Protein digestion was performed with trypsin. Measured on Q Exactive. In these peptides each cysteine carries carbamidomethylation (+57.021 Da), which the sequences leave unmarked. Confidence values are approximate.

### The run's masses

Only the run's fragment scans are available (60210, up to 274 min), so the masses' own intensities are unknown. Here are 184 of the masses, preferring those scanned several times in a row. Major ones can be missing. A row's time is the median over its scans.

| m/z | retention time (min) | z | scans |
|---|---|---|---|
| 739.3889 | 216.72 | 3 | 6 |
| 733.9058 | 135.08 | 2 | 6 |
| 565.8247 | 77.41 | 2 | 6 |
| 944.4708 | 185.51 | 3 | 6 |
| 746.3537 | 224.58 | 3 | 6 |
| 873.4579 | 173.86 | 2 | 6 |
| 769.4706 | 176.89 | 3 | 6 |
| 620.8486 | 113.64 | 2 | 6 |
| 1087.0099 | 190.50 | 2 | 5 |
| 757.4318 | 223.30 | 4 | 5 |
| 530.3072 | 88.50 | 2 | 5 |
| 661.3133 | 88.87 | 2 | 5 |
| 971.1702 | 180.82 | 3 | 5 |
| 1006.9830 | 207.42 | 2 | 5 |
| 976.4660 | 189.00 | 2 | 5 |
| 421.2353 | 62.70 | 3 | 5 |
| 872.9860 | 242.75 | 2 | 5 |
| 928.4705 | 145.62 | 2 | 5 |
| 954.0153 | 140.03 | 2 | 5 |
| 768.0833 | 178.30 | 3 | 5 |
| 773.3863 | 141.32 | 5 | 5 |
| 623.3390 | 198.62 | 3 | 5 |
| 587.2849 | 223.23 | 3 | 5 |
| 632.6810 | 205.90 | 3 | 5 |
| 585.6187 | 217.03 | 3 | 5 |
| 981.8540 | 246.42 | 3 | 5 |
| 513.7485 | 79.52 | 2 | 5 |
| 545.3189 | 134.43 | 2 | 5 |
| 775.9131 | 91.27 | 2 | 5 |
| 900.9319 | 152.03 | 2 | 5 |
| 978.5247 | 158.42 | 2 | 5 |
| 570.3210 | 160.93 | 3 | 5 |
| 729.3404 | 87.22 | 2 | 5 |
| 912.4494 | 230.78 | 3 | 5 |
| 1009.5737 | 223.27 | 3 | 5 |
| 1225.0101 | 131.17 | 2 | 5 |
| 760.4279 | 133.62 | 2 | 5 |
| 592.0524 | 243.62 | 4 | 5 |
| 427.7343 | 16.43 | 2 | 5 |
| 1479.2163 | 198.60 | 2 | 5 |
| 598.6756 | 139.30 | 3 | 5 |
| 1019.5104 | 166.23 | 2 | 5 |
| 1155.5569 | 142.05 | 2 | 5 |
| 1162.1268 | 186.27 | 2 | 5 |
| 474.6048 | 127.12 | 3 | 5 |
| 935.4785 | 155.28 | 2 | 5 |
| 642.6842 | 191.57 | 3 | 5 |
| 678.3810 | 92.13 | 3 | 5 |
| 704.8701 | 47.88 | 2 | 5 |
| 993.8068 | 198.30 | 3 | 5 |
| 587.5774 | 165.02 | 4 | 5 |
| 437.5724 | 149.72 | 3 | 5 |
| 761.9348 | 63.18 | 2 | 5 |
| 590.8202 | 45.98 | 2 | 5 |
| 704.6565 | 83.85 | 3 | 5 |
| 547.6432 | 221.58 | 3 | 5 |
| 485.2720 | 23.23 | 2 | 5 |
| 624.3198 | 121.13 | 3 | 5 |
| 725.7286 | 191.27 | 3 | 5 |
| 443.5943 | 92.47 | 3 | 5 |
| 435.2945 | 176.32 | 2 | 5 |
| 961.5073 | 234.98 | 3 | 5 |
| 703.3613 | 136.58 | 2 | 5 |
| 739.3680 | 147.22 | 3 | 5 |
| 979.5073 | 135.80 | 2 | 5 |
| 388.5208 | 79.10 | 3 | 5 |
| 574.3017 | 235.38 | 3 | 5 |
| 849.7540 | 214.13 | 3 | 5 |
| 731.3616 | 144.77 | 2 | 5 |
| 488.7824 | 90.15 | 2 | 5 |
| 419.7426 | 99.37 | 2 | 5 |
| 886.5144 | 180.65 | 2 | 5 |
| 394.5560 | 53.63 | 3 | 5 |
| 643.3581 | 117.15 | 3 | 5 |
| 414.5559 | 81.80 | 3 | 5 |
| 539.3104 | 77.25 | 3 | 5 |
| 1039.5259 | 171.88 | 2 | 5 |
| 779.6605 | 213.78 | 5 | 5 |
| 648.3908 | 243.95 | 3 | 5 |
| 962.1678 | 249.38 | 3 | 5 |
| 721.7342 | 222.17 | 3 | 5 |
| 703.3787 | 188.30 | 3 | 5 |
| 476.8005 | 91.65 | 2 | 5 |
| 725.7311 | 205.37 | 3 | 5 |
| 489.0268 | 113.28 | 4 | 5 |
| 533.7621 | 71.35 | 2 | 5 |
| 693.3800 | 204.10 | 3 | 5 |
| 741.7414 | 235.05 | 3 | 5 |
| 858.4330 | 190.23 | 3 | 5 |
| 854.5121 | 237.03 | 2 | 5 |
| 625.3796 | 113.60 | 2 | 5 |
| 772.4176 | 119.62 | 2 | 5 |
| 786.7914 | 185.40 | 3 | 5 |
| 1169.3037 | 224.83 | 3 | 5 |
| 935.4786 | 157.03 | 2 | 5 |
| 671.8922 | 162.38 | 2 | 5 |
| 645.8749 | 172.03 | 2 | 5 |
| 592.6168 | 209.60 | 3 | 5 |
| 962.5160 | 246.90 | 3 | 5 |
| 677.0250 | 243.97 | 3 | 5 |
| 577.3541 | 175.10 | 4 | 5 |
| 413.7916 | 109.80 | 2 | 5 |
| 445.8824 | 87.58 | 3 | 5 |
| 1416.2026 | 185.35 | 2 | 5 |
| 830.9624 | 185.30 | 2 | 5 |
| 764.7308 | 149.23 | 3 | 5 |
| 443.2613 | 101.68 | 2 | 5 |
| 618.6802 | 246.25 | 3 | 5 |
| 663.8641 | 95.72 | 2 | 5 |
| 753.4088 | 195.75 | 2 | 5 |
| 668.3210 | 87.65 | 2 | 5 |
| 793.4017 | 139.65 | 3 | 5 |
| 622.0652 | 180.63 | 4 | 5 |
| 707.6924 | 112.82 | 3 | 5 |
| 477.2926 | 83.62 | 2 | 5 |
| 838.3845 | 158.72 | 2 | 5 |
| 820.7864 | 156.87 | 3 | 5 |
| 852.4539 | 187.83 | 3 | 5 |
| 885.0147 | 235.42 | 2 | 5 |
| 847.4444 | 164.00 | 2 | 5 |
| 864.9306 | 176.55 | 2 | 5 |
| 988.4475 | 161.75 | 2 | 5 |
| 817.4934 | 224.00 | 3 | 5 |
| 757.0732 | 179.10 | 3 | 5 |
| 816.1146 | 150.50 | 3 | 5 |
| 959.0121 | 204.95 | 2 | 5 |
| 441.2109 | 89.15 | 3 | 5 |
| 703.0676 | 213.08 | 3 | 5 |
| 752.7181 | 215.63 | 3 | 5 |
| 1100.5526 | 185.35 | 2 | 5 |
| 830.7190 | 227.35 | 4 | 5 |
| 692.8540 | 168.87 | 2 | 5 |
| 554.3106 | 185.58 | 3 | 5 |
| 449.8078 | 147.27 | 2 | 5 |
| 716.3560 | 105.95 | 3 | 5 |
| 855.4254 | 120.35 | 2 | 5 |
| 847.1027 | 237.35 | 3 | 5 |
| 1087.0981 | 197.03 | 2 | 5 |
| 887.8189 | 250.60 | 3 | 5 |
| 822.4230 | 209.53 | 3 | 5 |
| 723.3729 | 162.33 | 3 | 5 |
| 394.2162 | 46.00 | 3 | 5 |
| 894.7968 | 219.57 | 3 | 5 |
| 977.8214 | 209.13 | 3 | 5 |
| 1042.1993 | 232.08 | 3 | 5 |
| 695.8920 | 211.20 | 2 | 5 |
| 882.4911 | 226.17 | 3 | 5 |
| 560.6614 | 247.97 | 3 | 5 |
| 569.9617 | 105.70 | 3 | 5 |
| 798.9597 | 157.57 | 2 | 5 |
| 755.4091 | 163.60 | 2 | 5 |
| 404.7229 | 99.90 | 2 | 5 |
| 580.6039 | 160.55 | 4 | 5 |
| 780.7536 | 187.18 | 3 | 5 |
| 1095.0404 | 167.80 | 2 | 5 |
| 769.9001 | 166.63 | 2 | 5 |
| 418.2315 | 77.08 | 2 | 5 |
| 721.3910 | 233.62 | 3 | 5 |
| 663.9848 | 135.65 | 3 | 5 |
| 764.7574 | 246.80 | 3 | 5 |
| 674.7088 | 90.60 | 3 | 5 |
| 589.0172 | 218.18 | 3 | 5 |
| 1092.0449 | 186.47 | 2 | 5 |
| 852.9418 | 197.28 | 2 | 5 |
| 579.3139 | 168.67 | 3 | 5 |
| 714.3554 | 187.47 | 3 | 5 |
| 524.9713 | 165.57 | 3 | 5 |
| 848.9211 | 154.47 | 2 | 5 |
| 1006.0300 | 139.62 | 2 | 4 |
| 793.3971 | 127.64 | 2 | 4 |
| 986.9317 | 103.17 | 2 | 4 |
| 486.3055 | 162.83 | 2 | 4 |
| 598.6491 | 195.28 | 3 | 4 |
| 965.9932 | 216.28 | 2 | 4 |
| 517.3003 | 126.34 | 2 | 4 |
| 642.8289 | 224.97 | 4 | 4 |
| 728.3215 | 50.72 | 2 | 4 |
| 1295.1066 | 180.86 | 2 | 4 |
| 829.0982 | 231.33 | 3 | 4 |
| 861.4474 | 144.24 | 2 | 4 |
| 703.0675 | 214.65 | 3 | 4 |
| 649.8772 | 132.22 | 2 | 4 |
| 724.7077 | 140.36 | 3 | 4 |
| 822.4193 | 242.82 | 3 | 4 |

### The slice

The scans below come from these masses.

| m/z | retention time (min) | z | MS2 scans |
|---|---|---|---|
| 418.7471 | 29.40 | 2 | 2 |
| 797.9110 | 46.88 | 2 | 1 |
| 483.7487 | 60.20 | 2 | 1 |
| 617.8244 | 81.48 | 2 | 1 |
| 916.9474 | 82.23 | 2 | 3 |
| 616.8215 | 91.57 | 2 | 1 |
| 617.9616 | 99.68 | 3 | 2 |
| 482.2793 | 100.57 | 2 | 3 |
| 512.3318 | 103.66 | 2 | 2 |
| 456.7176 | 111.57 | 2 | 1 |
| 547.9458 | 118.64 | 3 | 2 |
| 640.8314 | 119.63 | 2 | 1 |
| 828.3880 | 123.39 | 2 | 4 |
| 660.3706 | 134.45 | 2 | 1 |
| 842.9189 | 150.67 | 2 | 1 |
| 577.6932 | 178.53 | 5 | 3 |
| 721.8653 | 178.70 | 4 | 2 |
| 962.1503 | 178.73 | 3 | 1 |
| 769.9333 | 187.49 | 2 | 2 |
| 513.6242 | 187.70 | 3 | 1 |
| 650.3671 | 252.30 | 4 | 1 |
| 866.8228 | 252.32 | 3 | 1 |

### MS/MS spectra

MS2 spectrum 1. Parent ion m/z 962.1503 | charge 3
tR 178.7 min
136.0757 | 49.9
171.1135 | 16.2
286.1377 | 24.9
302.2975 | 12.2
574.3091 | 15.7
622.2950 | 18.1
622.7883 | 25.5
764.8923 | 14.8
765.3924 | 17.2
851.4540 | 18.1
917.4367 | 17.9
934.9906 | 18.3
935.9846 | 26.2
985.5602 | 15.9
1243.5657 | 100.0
Peak assignments: 574.3091 y4, 917.4367 y7, 1243.5657 y10, 622.2950 y10^2, 171.1135 b2, 286.1377 b3, 764.8923 b14^2, 136.0757 immonium Y, 765.3924 b14^2+i
Likeliest peptide: GLDIPHVAHVINFDLPNDIDDYVHR
Match probability: 90%
Close rivals: none found

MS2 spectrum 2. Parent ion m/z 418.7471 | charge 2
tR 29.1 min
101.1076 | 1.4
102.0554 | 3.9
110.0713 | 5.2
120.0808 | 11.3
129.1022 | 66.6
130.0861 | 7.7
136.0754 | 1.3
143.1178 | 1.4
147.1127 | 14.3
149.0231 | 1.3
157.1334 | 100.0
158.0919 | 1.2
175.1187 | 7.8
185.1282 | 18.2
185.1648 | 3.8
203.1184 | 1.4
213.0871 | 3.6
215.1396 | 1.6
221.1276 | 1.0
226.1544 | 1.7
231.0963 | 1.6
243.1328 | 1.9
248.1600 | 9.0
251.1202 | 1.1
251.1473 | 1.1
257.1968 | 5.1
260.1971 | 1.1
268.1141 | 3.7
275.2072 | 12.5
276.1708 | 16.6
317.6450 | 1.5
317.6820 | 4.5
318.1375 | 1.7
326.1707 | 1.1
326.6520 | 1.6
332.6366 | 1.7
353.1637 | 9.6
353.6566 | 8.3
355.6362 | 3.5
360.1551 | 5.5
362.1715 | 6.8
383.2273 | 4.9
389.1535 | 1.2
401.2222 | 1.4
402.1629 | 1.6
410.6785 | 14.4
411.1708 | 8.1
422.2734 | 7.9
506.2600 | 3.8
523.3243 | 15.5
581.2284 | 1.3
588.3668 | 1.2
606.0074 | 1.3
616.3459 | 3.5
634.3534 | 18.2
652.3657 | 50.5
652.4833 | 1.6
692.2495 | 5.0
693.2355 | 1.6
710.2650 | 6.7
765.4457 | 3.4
Peak assignments: 147.1127 y1, 275.2072 y2, 422.2734 y3, 523.3243 y4, 652.3657 y5, 765.4457 y6, 383.2273 y6^2, 185.1282 b2, 129.1022 y1-H2O, 130.0861 y1-NH3, 257.1968 y2-H2O, 634.3534 y5-H2O, 317.6820 y5-H2O^2, 157.1334 a2, 213.0871 ET-H2O internal, 215.1396 IE-CO internal, 231.0963 ET internal, 243.1328 IE internal, 276.1708 FK internal, 506.2600 ETFK internal, 101.1076 immonium K, 102.0554 immonium E, 120.0808 immonium F
Likeliest peptide: AIETFKK
Match probability: 98%
Close rivals: none found

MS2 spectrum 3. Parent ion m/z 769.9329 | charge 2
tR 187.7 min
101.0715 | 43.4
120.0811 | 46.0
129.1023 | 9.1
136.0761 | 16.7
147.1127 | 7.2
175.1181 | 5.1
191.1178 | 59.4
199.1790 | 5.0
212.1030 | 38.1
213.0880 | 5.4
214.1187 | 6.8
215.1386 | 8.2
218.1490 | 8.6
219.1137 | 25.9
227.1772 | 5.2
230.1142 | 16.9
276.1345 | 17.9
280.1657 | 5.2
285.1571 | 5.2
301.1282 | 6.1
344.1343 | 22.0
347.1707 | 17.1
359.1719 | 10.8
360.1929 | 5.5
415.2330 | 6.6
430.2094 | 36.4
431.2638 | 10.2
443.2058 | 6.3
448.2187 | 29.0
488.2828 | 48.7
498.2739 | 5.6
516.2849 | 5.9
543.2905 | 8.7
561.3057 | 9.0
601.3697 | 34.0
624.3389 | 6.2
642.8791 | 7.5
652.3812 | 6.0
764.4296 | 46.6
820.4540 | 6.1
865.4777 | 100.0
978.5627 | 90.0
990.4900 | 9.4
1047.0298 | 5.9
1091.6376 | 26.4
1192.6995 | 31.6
Peak assignments: 147.1127 y1, 218.1490 y2, 431.2638 y4, 488.2828 y5, 601.3697 y6, 764.4296 y7, 865.4777 y8, 978.5627 y9, 1091.6376 y10, 1192.6995 y11, 219.1137 b2, 347.1707 b3, 448.2187 b4, 561.3057 b5, 129.1023 y1-H2O, 430.2094 b4-H2O, 543.2905 b5-H2O, 191.1178 a2, 199.1790 LL-CO internal, 212.1030 QT-H2O internal, 214.1187 NV internal, 215.1386 TL internal, 227.1772 LL internal, 230.1142 QT internal, 276.1345 FQ internal, 285.1571 IGN internal, 101.0715 immonium Q, 120.0811 immonium F, 136.0761 immonium Y
Likeliest peptide: AFQTLLTYIGNVAK
Match probability: 99%
Close rivals: none found

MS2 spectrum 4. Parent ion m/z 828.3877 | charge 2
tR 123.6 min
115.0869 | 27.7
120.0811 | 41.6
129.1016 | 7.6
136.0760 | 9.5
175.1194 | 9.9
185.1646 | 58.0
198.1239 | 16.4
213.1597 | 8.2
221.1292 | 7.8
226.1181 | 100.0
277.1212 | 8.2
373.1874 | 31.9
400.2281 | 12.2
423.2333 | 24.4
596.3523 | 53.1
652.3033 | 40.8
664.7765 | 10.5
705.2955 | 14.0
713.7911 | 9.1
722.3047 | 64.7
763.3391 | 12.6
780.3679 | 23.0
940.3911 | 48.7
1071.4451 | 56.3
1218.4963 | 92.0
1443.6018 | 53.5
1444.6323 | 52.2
Peak assignments: 175.1194 y1, 423.2333 y3, 652.3033 y6, 780.3679 y7, 940.3911 y8, 1071.4451 y9, 1218.4963 y10, 1443.6018 y12, 722.3047 y12^2, 213.1597 b2, 763.3391 y7-NH3, 664.7765 y11-H2O^2, 713.7911 y12-NH3^2, 185.1646 a2, 198.1239 PQ-CO internal, 226.1181 PQ internal, 373.1874 PQF internal, 120.0811 immonium F
Likeliest peptide: VIPQFMCQGGDFTR
Match probability: 99%
Close rivals: none found

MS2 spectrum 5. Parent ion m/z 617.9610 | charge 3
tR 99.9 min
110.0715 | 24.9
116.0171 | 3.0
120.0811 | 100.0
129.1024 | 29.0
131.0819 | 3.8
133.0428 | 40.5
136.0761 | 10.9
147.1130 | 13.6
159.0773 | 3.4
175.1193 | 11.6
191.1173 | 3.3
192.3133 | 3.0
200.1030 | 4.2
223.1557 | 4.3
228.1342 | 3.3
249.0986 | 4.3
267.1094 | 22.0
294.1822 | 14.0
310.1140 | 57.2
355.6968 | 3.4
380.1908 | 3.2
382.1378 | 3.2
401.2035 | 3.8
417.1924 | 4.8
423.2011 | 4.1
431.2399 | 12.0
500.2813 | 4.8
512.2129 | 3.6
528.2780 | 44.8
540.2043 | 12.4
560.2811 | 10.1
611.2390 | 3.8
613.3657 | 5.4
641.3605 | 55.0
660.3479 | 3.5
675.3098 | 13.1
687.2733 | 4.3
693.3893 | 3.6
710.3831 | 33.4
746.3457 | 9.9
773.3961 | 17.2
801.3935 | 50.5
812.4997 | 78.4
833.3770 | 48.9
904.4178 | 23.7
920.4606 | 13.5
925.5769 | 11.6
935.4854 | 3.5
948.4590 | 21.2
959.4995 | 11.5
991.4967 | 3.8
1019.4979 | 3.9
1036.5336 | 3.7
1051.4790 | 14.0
Peak assignments: 147.1130 y1, 294.1822 y2, 431.2399 y3, 560.2811 y4, 675.3098 y5, 746.3457 y6, 833.3770 y7, 417.1924 y7^2, 904.4178 y8, 1051.4790 y9, 641.3605 b5, 801.3935 b6, 401.2035 b6^2, 948.4590 b7, 1019.4979 b8, 129.1024 y1-H2O, 613.3657 a5, 773.3961 a6, 920.4606 a7, 991.4967 a8, 131.0819 AS-CO internal, 159.0773 AS internal, 249.0986 EH-H2O internal, 267.1094 EH internal, 382.1378 DEH internal, 110.0715 immonium H, 120.0811 immonium F, 133.0428 immonium C(cam)
Likeliest peptide: R[+14.0157]IEEVCFASADEHFK
Match probability: 15%
Close rivals: RIE[+14.0157]EVCFASADEHFK (10%); RIEE[+14.0157]VCFASADEHFK (10%)

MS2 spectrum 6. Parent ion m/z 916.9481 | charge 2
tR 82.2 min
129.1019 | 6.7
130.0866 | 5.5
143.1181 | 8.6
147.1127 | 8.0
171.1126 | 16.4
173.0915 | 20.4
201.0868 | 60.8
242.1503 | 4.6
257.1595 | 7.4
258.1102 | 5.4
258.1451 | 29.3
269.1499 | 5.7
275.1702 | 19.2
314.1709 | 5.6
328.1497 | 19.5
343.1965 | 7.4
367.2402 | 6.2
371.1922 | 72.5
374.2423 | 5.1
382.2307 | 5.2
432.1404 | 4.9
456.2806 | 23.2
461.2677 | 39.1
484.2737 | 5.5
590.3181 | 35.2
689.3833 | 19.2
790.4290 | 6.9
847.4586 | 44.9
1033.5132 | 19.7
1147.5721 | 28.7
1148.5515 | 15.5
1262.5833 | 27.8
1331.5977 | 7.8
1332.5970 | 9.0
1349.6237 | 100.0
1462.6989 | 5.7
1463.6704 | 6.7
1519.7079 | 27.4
Peak assignments: 147.1127 y1, 275.1702 y2, 374.2423 y3, 461.2677 y4, 590.3181 y5, 689.3833 y6, 790.4290 y7, 847.4586 y8, 1033.5132 y10, 1147.5721 y11, 1262.5833 y12, 1349.6237 y13, 1462.6989 y14, 1519.7079 y15, 201.0868 b2, 314.1709 b3, 371.1922 b4, 484.2737 b5, 129.1019 y1-H2O, 130.0866 y1-NH3, 257.1595 y2-H2O, 258.1451 y2-NH3, 1331.5977 y13-H2O, 1332.5970 y13-NH3, 173.0915 a2, 343.1965 a4, 456.2806 a5, 143.1181 IG-CO internal, 171.1126 IG internal
Likeliest peptide: AEIGISDNDAGTVESVQK
Match probability: 99%
Close rivals: none found

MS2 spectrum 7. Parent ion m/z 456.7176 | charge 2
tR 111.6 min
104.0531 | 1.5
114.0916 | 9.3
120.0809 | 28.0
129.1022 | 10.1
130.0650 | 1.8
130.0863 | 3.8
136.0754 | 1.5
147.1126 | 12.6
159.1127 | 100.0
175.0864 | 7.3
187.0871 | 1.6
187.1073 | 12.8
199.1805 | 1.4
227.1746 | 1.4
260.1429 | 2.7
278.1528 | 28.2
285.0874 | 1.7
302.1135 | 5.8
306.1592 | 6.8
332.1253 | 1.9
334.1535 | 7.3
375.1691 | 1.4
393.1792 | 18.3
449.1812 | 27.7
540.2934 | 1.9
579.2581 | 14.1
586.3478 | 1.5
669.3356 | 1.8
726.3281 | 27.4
Peak assignments: 147.1126 y1, 278.1528 y2, 393.1792 y3, 579.2581 y4, 726.3281 y5, 187.1073 b2, 129.1022 y1-H2O, 130.0863 y1-NH3, 260.1429 y2-H2O, 375.1691 y3-H2O, 159.1127 a2, 302.1135 WD internal, 306.1592 FW-CO internal, 334.1535 FW internal, 449.1812 FWD internal, 104.0531 immonium M, 120.0809 immonium F
Likeliest peptide: SVFWDMK
Match probability: 99%
Close rivals: none found

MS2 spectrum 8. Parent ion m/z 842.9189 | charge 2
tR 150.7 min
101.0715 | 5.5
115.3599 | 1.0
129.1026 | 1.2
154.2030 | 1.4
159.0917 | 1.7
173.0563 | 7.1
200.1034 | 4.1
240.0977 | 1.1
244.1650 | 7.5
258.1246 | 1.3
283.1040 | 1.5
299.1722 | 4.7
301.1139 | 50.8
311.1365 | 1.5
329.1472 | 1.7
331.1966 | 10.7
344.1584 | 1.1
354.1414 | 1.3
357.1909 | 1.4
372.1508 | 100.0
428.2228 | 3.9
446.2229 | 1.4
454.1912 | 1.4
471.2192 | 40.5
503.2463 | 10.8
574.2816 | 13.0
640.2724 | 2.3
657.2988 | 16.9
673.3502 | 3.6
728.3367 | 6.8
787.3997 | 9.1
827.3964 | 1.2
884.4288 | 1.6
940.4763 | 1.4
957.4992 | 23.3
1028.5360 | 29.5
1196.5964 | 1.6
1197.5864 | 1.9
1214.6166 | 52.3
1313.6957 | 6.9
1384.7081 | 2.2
Peak assignments: 244.1650 y2, 331.1966 y3, 446.2229 y4, 503.2463 y5, 574.2816 y6, 673.3502 y7, 787.3997 y8, 957.4992 y10, 1028.5360 y11, 1214.6166 y12, 1313.6957 y13, 1384.7081 y14, 173.0563 b1, 301.1139 b2, 372.1508 b3, 471.2192 b4, 657.2988 b5, 728.3367 b6, 129.1026 y1-H2O, 827.3964 y9-NH3, 940.4763 y10-NH3, 1196.5964 y12-H2O, 1197.5864 y12-NH3, 283.1040 b2-H2O, 354.1414 b3-H2O, 454.1912 b4-NH3, 640.2724 b5-NH3, 344.1584 a3, 200.1034 QA internal, 258.1246 WA internal, 299.1722 QAV internal, 357.1909 AVW internal, 101.0715 immonium Q, 159.0917 immonium W
Likeliest peptide: [+43.0058]-EQAVWALGNVAGDSPK
Match probability: 90%
Close rivals: none found

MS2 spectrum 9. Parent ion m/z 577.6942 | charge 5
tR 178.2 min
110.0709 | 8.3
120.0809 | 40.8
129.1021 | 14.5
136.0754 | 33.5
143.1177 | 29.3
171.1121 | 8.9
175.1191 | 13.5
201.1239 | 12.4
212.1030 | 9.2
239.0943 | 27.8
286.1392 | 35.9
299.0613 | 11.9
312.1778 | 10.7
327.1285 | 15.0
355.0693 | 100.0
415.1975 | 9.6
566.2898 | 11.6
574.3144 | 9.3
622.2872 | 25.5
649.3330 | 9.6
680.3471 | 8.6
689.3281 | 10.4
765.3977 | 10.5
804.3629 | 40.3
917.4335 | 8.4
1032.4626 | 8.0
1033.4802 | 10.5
Same neutral mass as scan 1, at another charge. Shared peaks include that scan's b2, b3, y4, y7 and y10^2.
Peak assignments: 175.1191 y1, 312.1778 y2, 574.3144 y4, 689.3281 y5, 804.3629 y6, 917.4335 y7, 1032.4626 y8, 622.2872 y10^2, 415.1975 y10^3, 566.2898 y24^5, 171.1121 b2, 286.1392 b3, 143.1177 a2, 212.1030 PN internal, 327.1285 PND internal, 110.0709 immonium H, 120.0809 immonium F, 136.0754 immonium Y
Likeliest peptide: GLDIPHVAHVINFDLPNDIDDYVHR
Match probability: 90%
Close rivals: none found

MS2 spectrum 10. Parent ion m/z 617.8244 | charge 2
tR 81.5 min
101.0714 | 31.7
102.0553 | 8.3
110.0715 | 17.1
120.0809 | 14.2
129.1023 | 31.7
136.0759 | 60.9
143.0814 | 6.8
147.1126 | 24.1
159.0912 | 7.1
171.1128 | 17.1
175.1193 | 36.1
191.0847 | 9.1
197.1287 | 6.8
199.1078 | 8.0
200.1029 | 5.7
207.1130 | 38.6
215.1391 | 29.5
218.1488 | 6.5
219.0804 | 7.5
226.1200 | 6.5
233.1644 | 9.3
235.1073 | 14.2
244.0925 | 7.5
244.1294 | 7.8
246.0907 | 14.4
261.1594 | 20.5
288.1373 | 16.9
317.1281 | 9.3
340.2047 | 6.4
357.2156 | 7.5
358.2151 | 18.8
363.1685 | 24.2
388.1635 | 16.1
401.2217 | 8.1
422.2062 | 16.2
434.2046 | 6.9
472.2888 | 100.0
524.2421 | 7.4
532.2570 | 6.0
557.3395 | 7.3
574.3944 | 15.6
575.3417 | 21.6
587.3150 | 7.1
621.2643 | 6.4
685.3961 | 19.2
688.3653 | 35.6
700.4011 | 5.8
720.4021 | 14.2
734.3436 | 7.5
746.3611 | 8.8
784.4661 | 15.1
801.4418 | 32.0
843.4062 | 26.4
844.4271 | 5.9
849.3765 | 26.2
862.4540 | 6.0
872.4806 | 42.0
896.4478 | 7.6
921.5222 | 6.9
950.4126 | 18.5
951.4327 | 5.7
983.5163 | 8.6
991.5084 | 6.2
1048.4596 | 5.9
Peak assignments: 175.1193 y1, 472.2888 y4, 587.3150 y5, 688.3653 y6, 801.4418 y7, 401.2217 y7^2, 872.4806 y8, 235.1073 b2, 363.1685 b3, 434.2046 b4, 358.2151 y3-NH3, 983.5163 y9-NH3, 207.1130 a2, 197.1287 LT-H2O internal, 200.1029 QA internal, 215.1391 LT internal, 101.0714 immonium Q, 136.0759 immonium Y
Likeliest peptide: AYQALTDPLSR
Match probability: 99%
Close rivals: none found

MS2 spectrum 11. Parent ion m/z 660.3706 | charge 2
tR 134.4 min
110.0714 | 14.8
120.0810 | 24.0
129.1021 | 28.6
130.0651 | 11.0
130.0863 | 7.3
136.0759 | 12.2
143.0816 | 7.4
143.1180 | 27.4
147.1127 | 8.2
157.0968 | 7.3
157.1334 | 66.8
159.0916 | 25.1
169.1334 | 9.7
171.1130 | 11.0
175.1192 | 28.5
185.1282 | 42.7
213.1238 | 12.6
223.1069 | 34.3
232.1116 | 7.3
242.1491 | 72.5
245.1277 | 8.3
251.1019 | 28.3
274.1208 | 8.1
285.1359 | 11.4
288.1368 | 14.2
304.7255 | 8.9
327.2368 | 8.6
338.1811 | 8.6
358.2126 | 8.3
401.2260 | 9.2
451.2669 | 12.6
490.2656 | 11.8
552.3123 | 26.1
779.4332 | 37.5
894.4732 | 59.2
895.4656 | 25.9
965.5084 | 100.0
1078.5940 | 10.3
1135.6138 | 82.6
Peak assignments: no ion series assigned
Likeliest peptide: unassigned

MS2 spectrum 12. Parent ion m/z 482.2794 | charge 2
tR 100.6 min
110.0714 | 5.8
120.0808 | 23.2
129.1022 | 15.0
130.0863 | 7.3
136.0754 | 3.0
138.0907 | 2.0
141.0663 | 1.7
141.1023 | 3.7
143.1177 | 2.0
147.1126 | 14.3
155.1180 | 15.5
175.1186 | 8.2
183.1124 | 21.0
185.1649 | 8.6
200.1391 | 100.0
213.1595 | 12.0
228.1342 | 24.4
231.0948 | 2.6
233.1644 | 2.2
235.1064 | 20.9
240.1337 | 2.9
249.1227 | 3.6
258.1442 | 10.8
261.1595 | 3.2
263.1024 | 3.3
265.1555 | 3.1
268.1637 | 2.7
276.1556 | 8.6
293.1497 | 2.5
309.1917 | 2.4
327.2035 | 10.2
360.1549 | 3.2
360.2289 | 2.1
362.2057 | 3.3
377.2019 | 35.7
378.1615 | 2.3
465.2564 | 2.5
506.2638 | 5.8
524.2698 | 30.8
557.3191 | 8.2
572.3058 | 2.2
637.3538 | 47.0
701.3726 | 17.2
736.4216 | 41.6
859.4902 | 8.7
Peak assignments: 147.1126 y1, 276.1556 y2, 377.2019 y3, 524.2698 y4, 637.3538 y5, 736.4216 y6, 228.1342 b2, 327.2035 b3, 129.1022 y1-H2O, 130.0863 y1-NH3, 258.1442 y2-H2O, 506.2638 y4-H2O, 309.1917 b3-H2O, 200.1391 a2, 185.1649 LV-CO internal, 213.1595 LV internal, 231.0948 TE internal, 233.1644 LF-CO internal, 249.1227 FT internal, 261.1595 LF internal, 360.2289 VLF internal, 362.2057 LFT internal, 120.0808 immonium F
Likeliest peptide: NLVLFTEK
Match probability: 99%
Close rivals: none found

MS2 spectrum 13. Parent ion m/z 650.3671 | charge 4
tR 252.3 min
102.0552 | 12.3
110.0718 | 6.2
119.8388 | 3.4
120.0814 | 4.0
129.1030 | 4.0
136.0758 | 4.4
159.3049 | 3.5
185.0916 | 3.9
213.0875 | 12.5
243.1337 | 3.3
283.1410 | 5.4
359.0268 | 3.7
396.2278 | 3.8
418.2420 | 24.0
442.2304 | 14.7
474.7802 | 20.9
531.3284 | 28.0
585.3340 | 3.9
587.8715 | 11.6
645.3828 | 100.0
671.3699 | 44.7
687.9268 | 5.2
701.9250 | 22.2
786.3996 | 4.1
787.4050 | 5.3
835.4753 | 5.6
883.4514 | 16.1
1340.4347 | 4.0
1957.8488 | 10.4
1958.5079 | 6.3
Peak assignments: 671.3699 y6, 786.3996 y7, 883.4514 y8, 442.2304 y8^2, 585.3340 b5, 835.4753 b7, 418.2420 b7^2, 474.7802 b8^2, 531.3284 b9^2, 587.8715 b10^2, 645.3828 b11^2, 701.9250 b12^2, 129.1030 y1-H2O, 185.0916 PD-CO internal, 213.0875 PD internal, 243.1337 LE internal, 283.1410 PAN internal, 102.0552 immonium E, 110.0718 immonium H
Likeliest peptide: RVLDTIHLLLDLLEAPDPANLEK
Match probability: 90%
Close rivals: none found

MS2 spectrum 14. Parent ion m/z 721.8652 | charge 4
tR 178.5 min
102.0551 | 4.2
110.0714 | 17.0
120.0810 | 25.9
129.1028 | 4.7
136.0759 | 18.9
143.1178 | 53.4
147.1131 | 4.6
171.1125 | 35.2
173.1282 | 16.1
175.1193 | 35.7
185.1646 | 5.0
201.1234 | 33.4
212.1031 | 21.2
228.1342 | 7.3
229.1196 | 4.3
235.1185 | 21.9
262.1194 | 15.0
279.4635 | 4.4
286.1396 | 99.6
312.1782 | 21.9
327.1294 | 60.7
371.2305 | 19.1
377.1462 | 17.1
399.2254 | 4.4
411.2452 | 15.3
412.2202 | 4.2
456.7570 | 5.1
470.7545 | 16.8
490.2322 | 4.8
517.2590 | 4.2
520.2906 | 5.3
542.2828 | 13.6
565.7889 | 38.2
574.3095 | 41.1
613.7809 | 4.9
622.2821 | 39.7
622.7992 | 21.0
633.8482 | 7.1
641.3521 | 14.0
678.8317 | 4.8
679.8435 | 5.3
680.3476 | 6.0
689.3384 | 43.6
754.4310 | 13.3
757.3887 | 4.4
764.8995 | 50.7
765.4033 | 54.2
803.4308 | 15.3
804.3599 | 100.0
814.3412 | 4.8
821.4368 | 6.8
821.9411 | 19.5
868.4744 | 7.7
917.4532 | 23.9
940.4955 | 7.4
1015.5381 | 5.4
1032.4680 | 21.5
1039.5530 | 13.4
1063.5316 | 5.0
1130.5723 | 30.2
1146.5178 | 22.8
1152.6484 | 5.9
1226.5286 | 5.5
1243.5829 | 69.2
The same neutral mass as scan 1, in a different charge state and at about the same time. The peaks in common include scan 1's b2, b3, b14^2, y4, y7, y10 and y10^2.
Peak assignments: 175.1193 y1, 312.1782 y2, 411.2452 y3, 574.3095 y4, 689.3384 y5, 804.3599 y6, 917.4532 y7, 1032.4680 y8, 1146.5178 y9, 1243.5829 y10, 622.2821 y10^2, 678.8317 y11^2, 171.1125 b2, 286.1396 b3, 399.2254 b4, 803.4308 b8, 940.4955 b9, 470.7545 b9^2, 1039.5530 b10, 520.2906 b10^2, 1152.6484 b11, 633.8482 b12^2, 764.8995 b14^2, 821.4368 b15^2, 1226.5286 y10-NH3, 613.7809 y10-NH3^2, 143.1178 a2, 371.2305 a4, 201.1234 LD-CO internal, 212.1031 PN internal, 228.1342 IN internal, 229.1196 LD internal, 235.1185 PH internal, 262.1194 NF internal, 327.1294 PND internal, 377.1462 NFD internal, 490.2322 INFD internal, 542.2828 PHVAH internal, 641.3521 PHVAHV internal, 110.0714 immonium H, 120.0810 immonium F, 136.0759 immonium Y, 765.4033 b14^2+i
Likeliest peptide: GLDIPHVAHVINFDLPNDIDDYVHR
Match probability: 99%
Close rivals: none found

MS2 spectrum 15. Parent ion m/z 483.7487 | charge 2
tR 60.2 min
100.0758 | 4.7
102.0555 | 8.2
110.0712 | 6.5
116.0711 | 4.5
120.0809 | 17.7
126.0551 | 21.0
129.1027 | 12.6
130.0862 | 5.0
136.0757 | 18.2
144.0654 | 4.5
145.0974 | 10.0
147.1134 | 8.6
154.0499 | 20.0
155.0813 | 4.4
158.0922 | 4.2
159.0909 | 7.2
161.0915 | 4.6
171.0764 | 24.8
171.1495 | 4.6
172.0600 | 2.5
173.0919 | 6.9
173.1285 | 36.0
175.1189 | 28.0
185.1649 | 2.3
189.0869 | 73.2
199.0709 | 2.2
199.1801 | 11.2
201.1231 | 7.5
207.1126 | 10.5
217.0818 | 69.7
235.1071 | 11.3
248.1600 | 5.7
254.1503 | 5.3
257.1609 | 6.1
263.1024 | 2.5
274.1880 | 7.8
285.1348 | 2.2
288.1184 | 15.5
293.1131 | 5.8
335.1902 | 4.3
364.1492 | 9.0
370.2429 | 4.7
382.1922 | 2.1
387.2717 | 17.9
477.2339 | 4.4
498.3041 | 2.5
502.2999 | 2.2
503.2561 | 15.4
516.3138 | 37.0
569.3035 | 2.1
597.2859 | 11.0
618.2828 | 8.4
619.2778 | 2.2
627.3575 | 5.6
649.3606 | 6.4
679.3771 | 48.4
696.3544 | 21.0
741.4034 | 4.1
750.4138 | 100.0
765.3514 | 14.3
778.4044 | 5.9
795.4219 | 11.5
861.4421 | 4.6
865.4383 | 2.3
Peak assignments: 175.1189 y1, 274.1880 y2, 387.2717 y3, 516.3138 y4, 679.3771 y5, 750.4138 y6, 217.0818 b2, 288.1184 b3, 158.0922 y1-NH3, 257.1609 y2-NH3, 370.2429 y3-NH3, 498.3041 y4-H2O, 861.4421 y7-H2O, 199.0709 b2-H2O, 189.0869 a2, 207.1126 AY-CO internal, 235.1071 AY internal, 293.1131 YE internal, 364.1492 EAY internal, 477.2339 AYEL internal, 102.0555 immonium E, 136.0757 immonium Y
Likeliest peptide: SEAYELVR
Match probability: 99%
Close rivals: none found

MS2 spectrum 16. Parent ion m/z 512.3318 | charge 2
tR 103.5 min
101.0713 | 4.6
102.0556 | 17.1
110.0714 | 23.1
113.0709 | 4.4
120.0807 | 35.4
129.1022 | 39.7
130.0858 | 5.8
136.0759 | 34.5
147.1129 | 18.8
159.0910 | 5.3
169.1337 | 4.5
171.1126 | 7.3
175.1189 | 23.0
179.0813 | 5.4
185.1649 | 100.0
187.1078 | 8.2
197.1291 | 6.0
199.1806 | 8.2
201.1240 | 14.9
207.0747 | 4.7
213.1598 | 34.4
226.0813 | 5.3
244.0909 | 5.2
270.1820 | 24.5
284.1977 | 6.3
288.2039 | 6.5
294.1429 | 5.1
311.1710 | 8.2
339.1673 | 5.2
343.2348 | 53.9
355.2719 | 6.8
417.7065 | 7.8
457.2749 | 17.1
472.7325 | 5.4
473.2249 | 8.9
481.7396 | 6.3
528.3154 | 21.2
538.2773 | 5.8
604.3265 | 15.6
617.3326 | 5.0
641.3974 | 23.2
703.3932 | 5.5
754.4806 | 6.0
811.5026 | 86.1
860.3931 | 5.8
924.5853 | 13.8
Peak assignments: 147.1129 y1, 343.2348 y3, 457.2749 y4, 528.3154 y5, 641.3974 y6, 754.4806 y7, 811.5026 y8, 924.5853 y9, 213.1598 b2, 270.1820 b3, 129.1022 y1-H2O, 130.0858 y1-NH3, 185.1649 a2, 169.1337 PV-CO internal, 171.1126 LG internal, 197.1291 PV internal, 284.1977 LGL internal, 311.1710 NPV internal
Likeliest peptide: VLGLIANPVK
Match probability: 99%
Close rivals: none found

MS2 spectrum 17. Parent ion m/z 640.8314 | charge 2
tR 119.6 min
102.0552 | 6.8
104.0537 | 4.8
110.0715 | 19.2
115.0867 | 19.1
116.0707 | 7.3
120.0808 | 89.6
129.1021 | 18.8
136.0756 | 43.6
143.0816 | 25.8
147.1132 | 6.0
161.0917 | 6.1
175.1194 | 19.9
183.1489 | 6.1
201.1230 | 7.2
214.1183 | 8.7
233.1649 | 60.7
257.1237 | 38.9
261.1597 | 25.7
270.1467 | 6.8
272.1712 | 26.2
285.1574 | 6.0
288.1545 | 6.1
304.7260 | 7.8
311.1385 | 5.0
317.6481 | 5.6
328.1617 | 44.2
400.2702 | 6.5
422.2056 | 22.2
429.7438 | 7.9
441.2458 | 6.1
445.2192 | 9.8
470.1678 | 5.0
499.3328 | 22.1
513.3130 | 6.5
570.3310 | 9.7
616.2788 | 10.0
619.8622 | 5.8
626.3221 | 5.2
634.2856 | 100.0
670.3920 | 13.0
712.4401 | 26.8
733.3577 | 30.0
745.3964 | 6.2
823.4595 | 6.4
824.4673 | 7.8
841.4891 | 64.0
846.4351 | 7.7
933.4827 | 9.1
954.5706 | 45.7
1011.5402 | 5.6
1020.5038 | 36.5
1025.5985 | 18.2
Peak assignments: 147.1132 y1, 422.2056 y4, 634.2856 y6, 317.6481 y6^2, 733.3577 y7, 846.4351 y8, 933.4827 y9, 1020.5038 y10, 261.1597 b2, 129.1021 y1-H2O, 616.2788 y6-H2O, 233.1649 a2, 201.1230 SL internal, 270.1467 SSL-H2O internal, 288.1545 SSL internal, 104.0537 immonium M, 120.0808 immonium F
Likeliest peptide: LFSSLVPDGSMK
Match probability: 98%
Close rivals: none found

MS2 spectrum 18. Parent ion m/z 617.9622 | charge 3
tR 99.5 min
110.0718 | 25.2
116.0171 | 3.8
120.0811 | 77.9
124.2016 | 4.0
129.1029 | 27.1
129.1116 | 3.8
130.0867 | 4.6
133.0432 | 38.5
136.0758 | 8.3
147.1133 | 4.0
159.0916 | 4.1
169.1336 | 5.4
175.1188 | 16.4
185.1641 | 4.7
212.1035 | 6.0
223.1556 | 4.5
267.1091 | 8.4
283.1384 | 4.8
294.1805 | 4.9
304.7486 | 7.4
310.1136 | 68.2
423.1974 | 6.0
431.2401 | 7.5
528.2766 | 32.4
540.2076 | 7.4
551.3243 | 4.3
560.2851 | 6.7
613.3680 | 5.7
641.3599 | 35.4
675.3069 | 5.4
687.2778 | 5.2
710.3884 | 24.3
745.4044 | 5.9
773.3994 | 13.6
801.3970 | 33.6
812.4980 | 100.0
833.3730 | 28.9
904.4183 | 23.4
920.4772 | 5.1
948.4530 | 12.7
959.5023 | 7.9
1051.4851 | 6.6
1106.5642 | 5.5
Peak assignments: 147.1133 y1, 294.1805 y2, 431.2401 y3, 560.2851 y4, 675.3069 y5, 833.3730 y7, 904.4183 y8, 1051.4851 y9, 641.3599 b5, 801.3970 b6, 948.4530 b7, 129.1029 y1-H2O, 130.0867 y1-NH3, 613.3680 a5, 773.3994 a6, 110.0718 immonium H, 120.0811 immonium F, 133.0432 immonium C(cam)
Likeliest peptide: R[+14.0157]IEEVCFASADEHFK
Match probability: 20%
Close rivals: RIE[+14.0157]EVCFASADEHFK (20%); RIEE[+14.0157]VCFASADEHFK (20%)

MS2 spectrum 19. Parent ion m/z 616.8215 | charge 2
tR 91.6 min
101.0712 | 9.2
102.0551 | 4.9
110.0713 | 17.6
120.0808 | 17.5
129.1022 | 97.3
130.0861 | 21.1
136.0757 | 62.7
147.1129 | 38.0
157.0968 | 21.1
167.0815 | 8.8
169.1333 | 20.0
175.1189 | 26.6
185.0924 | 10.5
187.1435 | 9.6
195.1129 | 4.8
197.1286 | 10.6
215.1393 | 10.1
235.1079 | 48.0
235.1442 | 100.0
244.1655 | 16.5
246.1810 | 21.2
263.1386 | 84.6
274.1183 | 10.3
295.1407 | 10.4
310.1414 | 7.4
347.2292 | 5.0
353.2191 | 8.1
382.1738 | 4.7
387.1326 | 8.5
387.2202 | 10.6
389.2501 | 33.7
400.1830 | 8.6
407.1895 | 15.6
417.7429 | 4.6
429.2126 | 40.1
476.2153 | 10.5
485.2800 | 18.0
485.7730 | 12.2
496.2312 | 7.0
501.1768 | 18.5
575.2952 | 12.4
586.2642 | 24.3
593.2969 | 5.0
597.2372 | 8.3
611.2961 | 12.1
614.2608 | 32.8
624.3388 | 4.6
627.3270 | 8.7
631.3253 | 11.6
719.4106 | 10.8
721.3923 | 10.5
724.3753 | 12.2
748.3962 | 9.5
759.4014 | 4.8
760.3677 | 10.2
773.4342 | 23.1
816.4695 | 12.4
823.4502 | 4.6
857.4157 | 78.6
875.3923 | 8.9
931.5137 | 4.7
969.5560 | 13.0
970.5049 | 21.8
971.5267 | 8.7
Peak assignments: 147.1129 y1, 244.1655 y2, 631.3253 y5, 760.3677 y6, 857.4157 y7, 429.2126 y7^2, 970.5049 y8, 263.1386 b2, 129.1022 y1-H2O, 130.0861 y1-NH3, 235.1442 a2, 387.1326 PEC internal, 501.1768 PECN internal, 614.2608 PECNL internal, 102.0551 immonium E, 136.0757 immonium Y
Likeliest peptide: VYLPECNLPK
Match probability: 95%
Close rivals: none found

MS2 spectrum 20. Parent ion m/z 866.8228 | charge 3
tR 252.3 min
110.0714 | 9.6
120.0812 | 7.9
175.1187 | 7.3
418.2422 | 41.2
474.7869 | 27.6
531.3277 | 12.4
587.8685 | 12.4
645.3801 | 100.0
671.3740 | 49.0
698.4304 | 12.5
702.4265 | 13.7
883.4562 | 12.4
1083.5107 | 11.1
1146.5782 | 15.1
Same neutral mass as scan 13, in a different charge state and at about the same time. Shared peaks include that scan's b7^2, b8^2, b9^2, b10^2, b11^2, y6 and y8.
Peak assignments: 671.3740 y6, 883.4562 y8, 698.4304 b6, 418.2422 b7^2, 474.7869 b8^2, 531.3277 b9^2, 587.8685 b10^2, 645.3801 b11^2, 110.0714 immonium H
Likeliest peptide: RVLDTIHLLLDLLEAPDPANLEK
Match probability: 90%
Close rivals: none found

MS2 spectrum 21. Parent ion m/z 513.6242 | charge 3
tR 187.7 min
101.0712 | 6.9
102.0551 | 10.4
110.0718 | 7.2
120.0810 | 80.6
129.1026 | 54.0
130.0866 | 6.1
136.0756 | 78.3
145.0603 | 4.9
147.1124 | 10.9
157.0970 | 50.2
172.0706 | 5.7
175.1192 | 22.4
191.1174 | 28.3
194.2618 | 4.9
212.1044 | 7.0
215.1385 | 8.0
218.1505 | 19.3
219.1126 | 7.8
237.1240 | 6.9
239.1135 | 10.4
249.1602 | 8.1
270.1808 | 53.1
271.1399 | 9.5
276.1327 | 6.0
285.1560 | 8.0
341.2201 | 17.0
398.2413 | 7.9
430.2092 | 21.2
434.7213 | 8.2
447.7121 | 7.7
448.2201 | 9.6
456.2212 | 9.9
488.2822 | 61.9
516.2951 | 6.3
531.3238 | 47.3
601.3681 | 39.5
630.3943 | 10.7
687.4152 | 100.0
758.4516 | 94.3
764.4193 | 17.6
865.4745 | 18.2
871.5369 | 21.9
Same neutral mass as scan 3, at another charge and at about the same time. Recurring here: scan 3's b2, b4, y1, y2, y5, y6, y7 and y8.
Peak assignments: 147.1124 y1, 218.1505 y2, 488.2822 y5, 601.3681 y6, 764.4193 y7, 865.4745 y8, 219.1126 b2, 448.2201 b4, 129.1026 y1-H2O, 130.0866 y1-NH3, 430.2092 b4-H2O, 191.1174 a2, 271.1399 GNV internal, 285.1560 IGN internal, 101.0712 immonium Q, 120.0810 immonium F, 136.0756 immonium Y
Likeliest peptide: AFQTLLTYIGNVAK
Match probability: 99%
Close rivals: none found

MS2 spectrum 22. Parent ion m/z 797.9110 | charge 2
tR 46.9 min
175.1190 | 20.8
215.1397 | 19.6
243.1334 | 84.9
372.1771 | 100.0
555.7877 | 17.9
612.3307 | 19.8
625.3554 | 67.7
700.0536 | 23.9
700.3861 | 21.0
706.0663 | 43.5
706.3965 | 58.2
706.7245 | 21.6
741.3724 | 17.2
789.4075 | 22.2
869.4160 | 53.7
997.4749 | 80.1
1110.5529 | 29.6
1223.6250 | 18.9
Peak assignments: 175.1190 y1, 625.3554 y5, 869.4160 y7, 997.4749 y8, 1110.5529 y9, 555.7877 y9^2, 1223.6250 y10, 612.3307 y10^2, 741.3724 y12^2, 243.1334 b2, 372.1771 b3, 215.1397 a2, 789.4075 prec-NH3^2
Likeliest peptide: IEELLQEDHNAKR
Match probability: 99%
Close rivals: none found

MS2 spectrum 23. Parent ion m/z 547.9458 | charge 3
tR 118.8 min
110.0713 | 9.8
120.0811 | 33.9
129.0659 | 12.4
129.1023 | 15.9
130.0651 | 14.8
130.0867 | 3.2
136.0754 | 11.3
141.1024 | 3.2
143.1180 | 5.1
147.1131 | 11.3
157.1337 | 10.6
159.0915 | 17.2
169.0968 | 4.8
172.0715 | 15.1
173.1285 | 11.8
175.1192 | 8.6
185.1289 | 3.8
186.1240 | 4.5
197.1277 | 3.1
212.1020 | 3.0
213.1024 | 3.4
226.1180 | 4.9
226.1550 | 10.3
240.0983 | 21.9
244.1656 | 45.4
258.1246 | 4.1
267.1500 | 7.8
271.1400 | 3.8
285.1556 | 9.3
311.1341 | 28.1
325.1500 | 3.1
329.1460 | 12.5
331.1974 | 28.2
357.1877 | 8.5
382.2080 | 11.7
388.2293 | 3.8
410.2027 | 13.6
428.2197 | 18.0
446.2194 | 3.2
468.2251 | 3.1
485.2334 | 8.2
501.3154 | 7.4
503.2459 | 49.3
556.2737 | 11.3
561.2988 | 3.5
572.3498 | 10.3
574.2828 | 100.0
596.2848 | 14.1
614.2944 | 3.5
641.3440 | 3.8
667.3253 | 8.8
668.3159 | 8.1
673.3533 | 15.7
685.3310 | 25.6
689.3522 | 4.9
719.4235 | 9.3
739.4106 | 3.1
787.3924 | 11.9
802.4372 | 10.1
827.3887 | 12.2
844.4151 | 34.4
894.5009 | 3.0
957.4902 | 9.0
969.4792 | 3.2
Against scan 8, the neutral mass is about 43.01 Da lighter. The peaks in common include that scan's y2, y3, y5, y6, y7 and y8. Moved by the same mass: scan 8's b3 to 329.1460, b5 to 614.2944, b6 to 685.3310.
Peak assignments: 147.1131 y1, 244.1656 y2, 331.1974 y3, 503.2459 y5, 574.2828 y6, 673.3533 y7, 787.3924 y8, 844.4151 y9, 329.1460 b3, 614.2944 b5, 685.3310 b6, 969.4792 b9, 129.1023 y1-H2O, 130.0867 y1-NH3, 226.1550 y2-H2O, 485.2334 y5-H2O, 556.2737 y6-H2O, 827.3887 y9-NH3, 240.0983 b2-H2O, 311.1341 b3-H2O, 410.2027 b4-H2O, 596.2848 b5-H2O, 667.3253 b6-H2O, 129.0659 AG internal, 157.1337 AL-CO internal, 172.0715 GN internal, 185.1289 AL internal, 258.1246 WA internal, 271.1400 GNV internal, 285.1556 LGN internal, 159.0915 immonium W
Likeliest peptide: EQAVWALGNVAGDSPK
Match probability: 99%
Close rivals: none found

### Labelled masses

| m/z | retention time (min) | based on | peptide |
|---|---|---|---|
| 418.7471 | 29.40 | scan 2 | AIETFKK |
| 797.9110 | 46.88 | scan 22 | IEELLQEDHNAKR |
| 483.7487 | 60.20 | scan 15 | SEAYELVR |
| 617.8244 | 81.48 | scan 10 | AYQALTDPLSR |
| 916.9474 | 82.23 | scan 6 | AEIGISDNDAGTVESVQK |
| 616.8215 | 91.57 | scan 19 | VYLPECNLPK |
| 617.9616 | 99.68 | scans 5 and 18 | R[+14.0157]IEEVCFASADEHFK (only a guess) |
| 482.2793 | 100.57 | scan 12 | NLVLFTEK |
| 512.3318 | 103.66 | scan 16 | VLGLIANPVK |
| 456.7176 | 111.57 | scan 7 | SVFWDMK |
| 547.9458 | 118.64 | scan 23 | EQAVWALGNVAGDSPK |
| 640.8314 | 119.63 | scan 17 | LFSSLVPDGSMK |
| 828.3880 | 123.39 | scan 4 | VIPQFMCQGGDFTR |
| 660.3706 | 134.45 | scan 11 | unassigned |
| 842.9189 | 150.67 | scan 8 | [+43.0058]-EQAVWALGNVAGDSPK |
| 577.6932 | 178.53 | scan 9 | GLDIPHVAHVINFDLPNDIDDYVHR |
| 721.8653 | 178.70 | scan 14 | GLDIPHVAHVINFDLPNDIDDYVHR |
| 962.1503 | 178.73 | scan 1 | GLDIPHVAHVINFDLPNDIDDYVHR |
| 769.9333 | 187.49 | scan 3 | AFQTLLTYIGNVAK |
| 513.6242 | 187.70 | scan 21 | AFQTLLTYIGNVAK |
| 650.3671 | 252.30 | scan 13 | RVLDTIHLLLDLLEAPDPANLEK |
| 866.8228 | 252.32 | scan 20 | RVLDTIHLLLDLLEAPDPANLEK |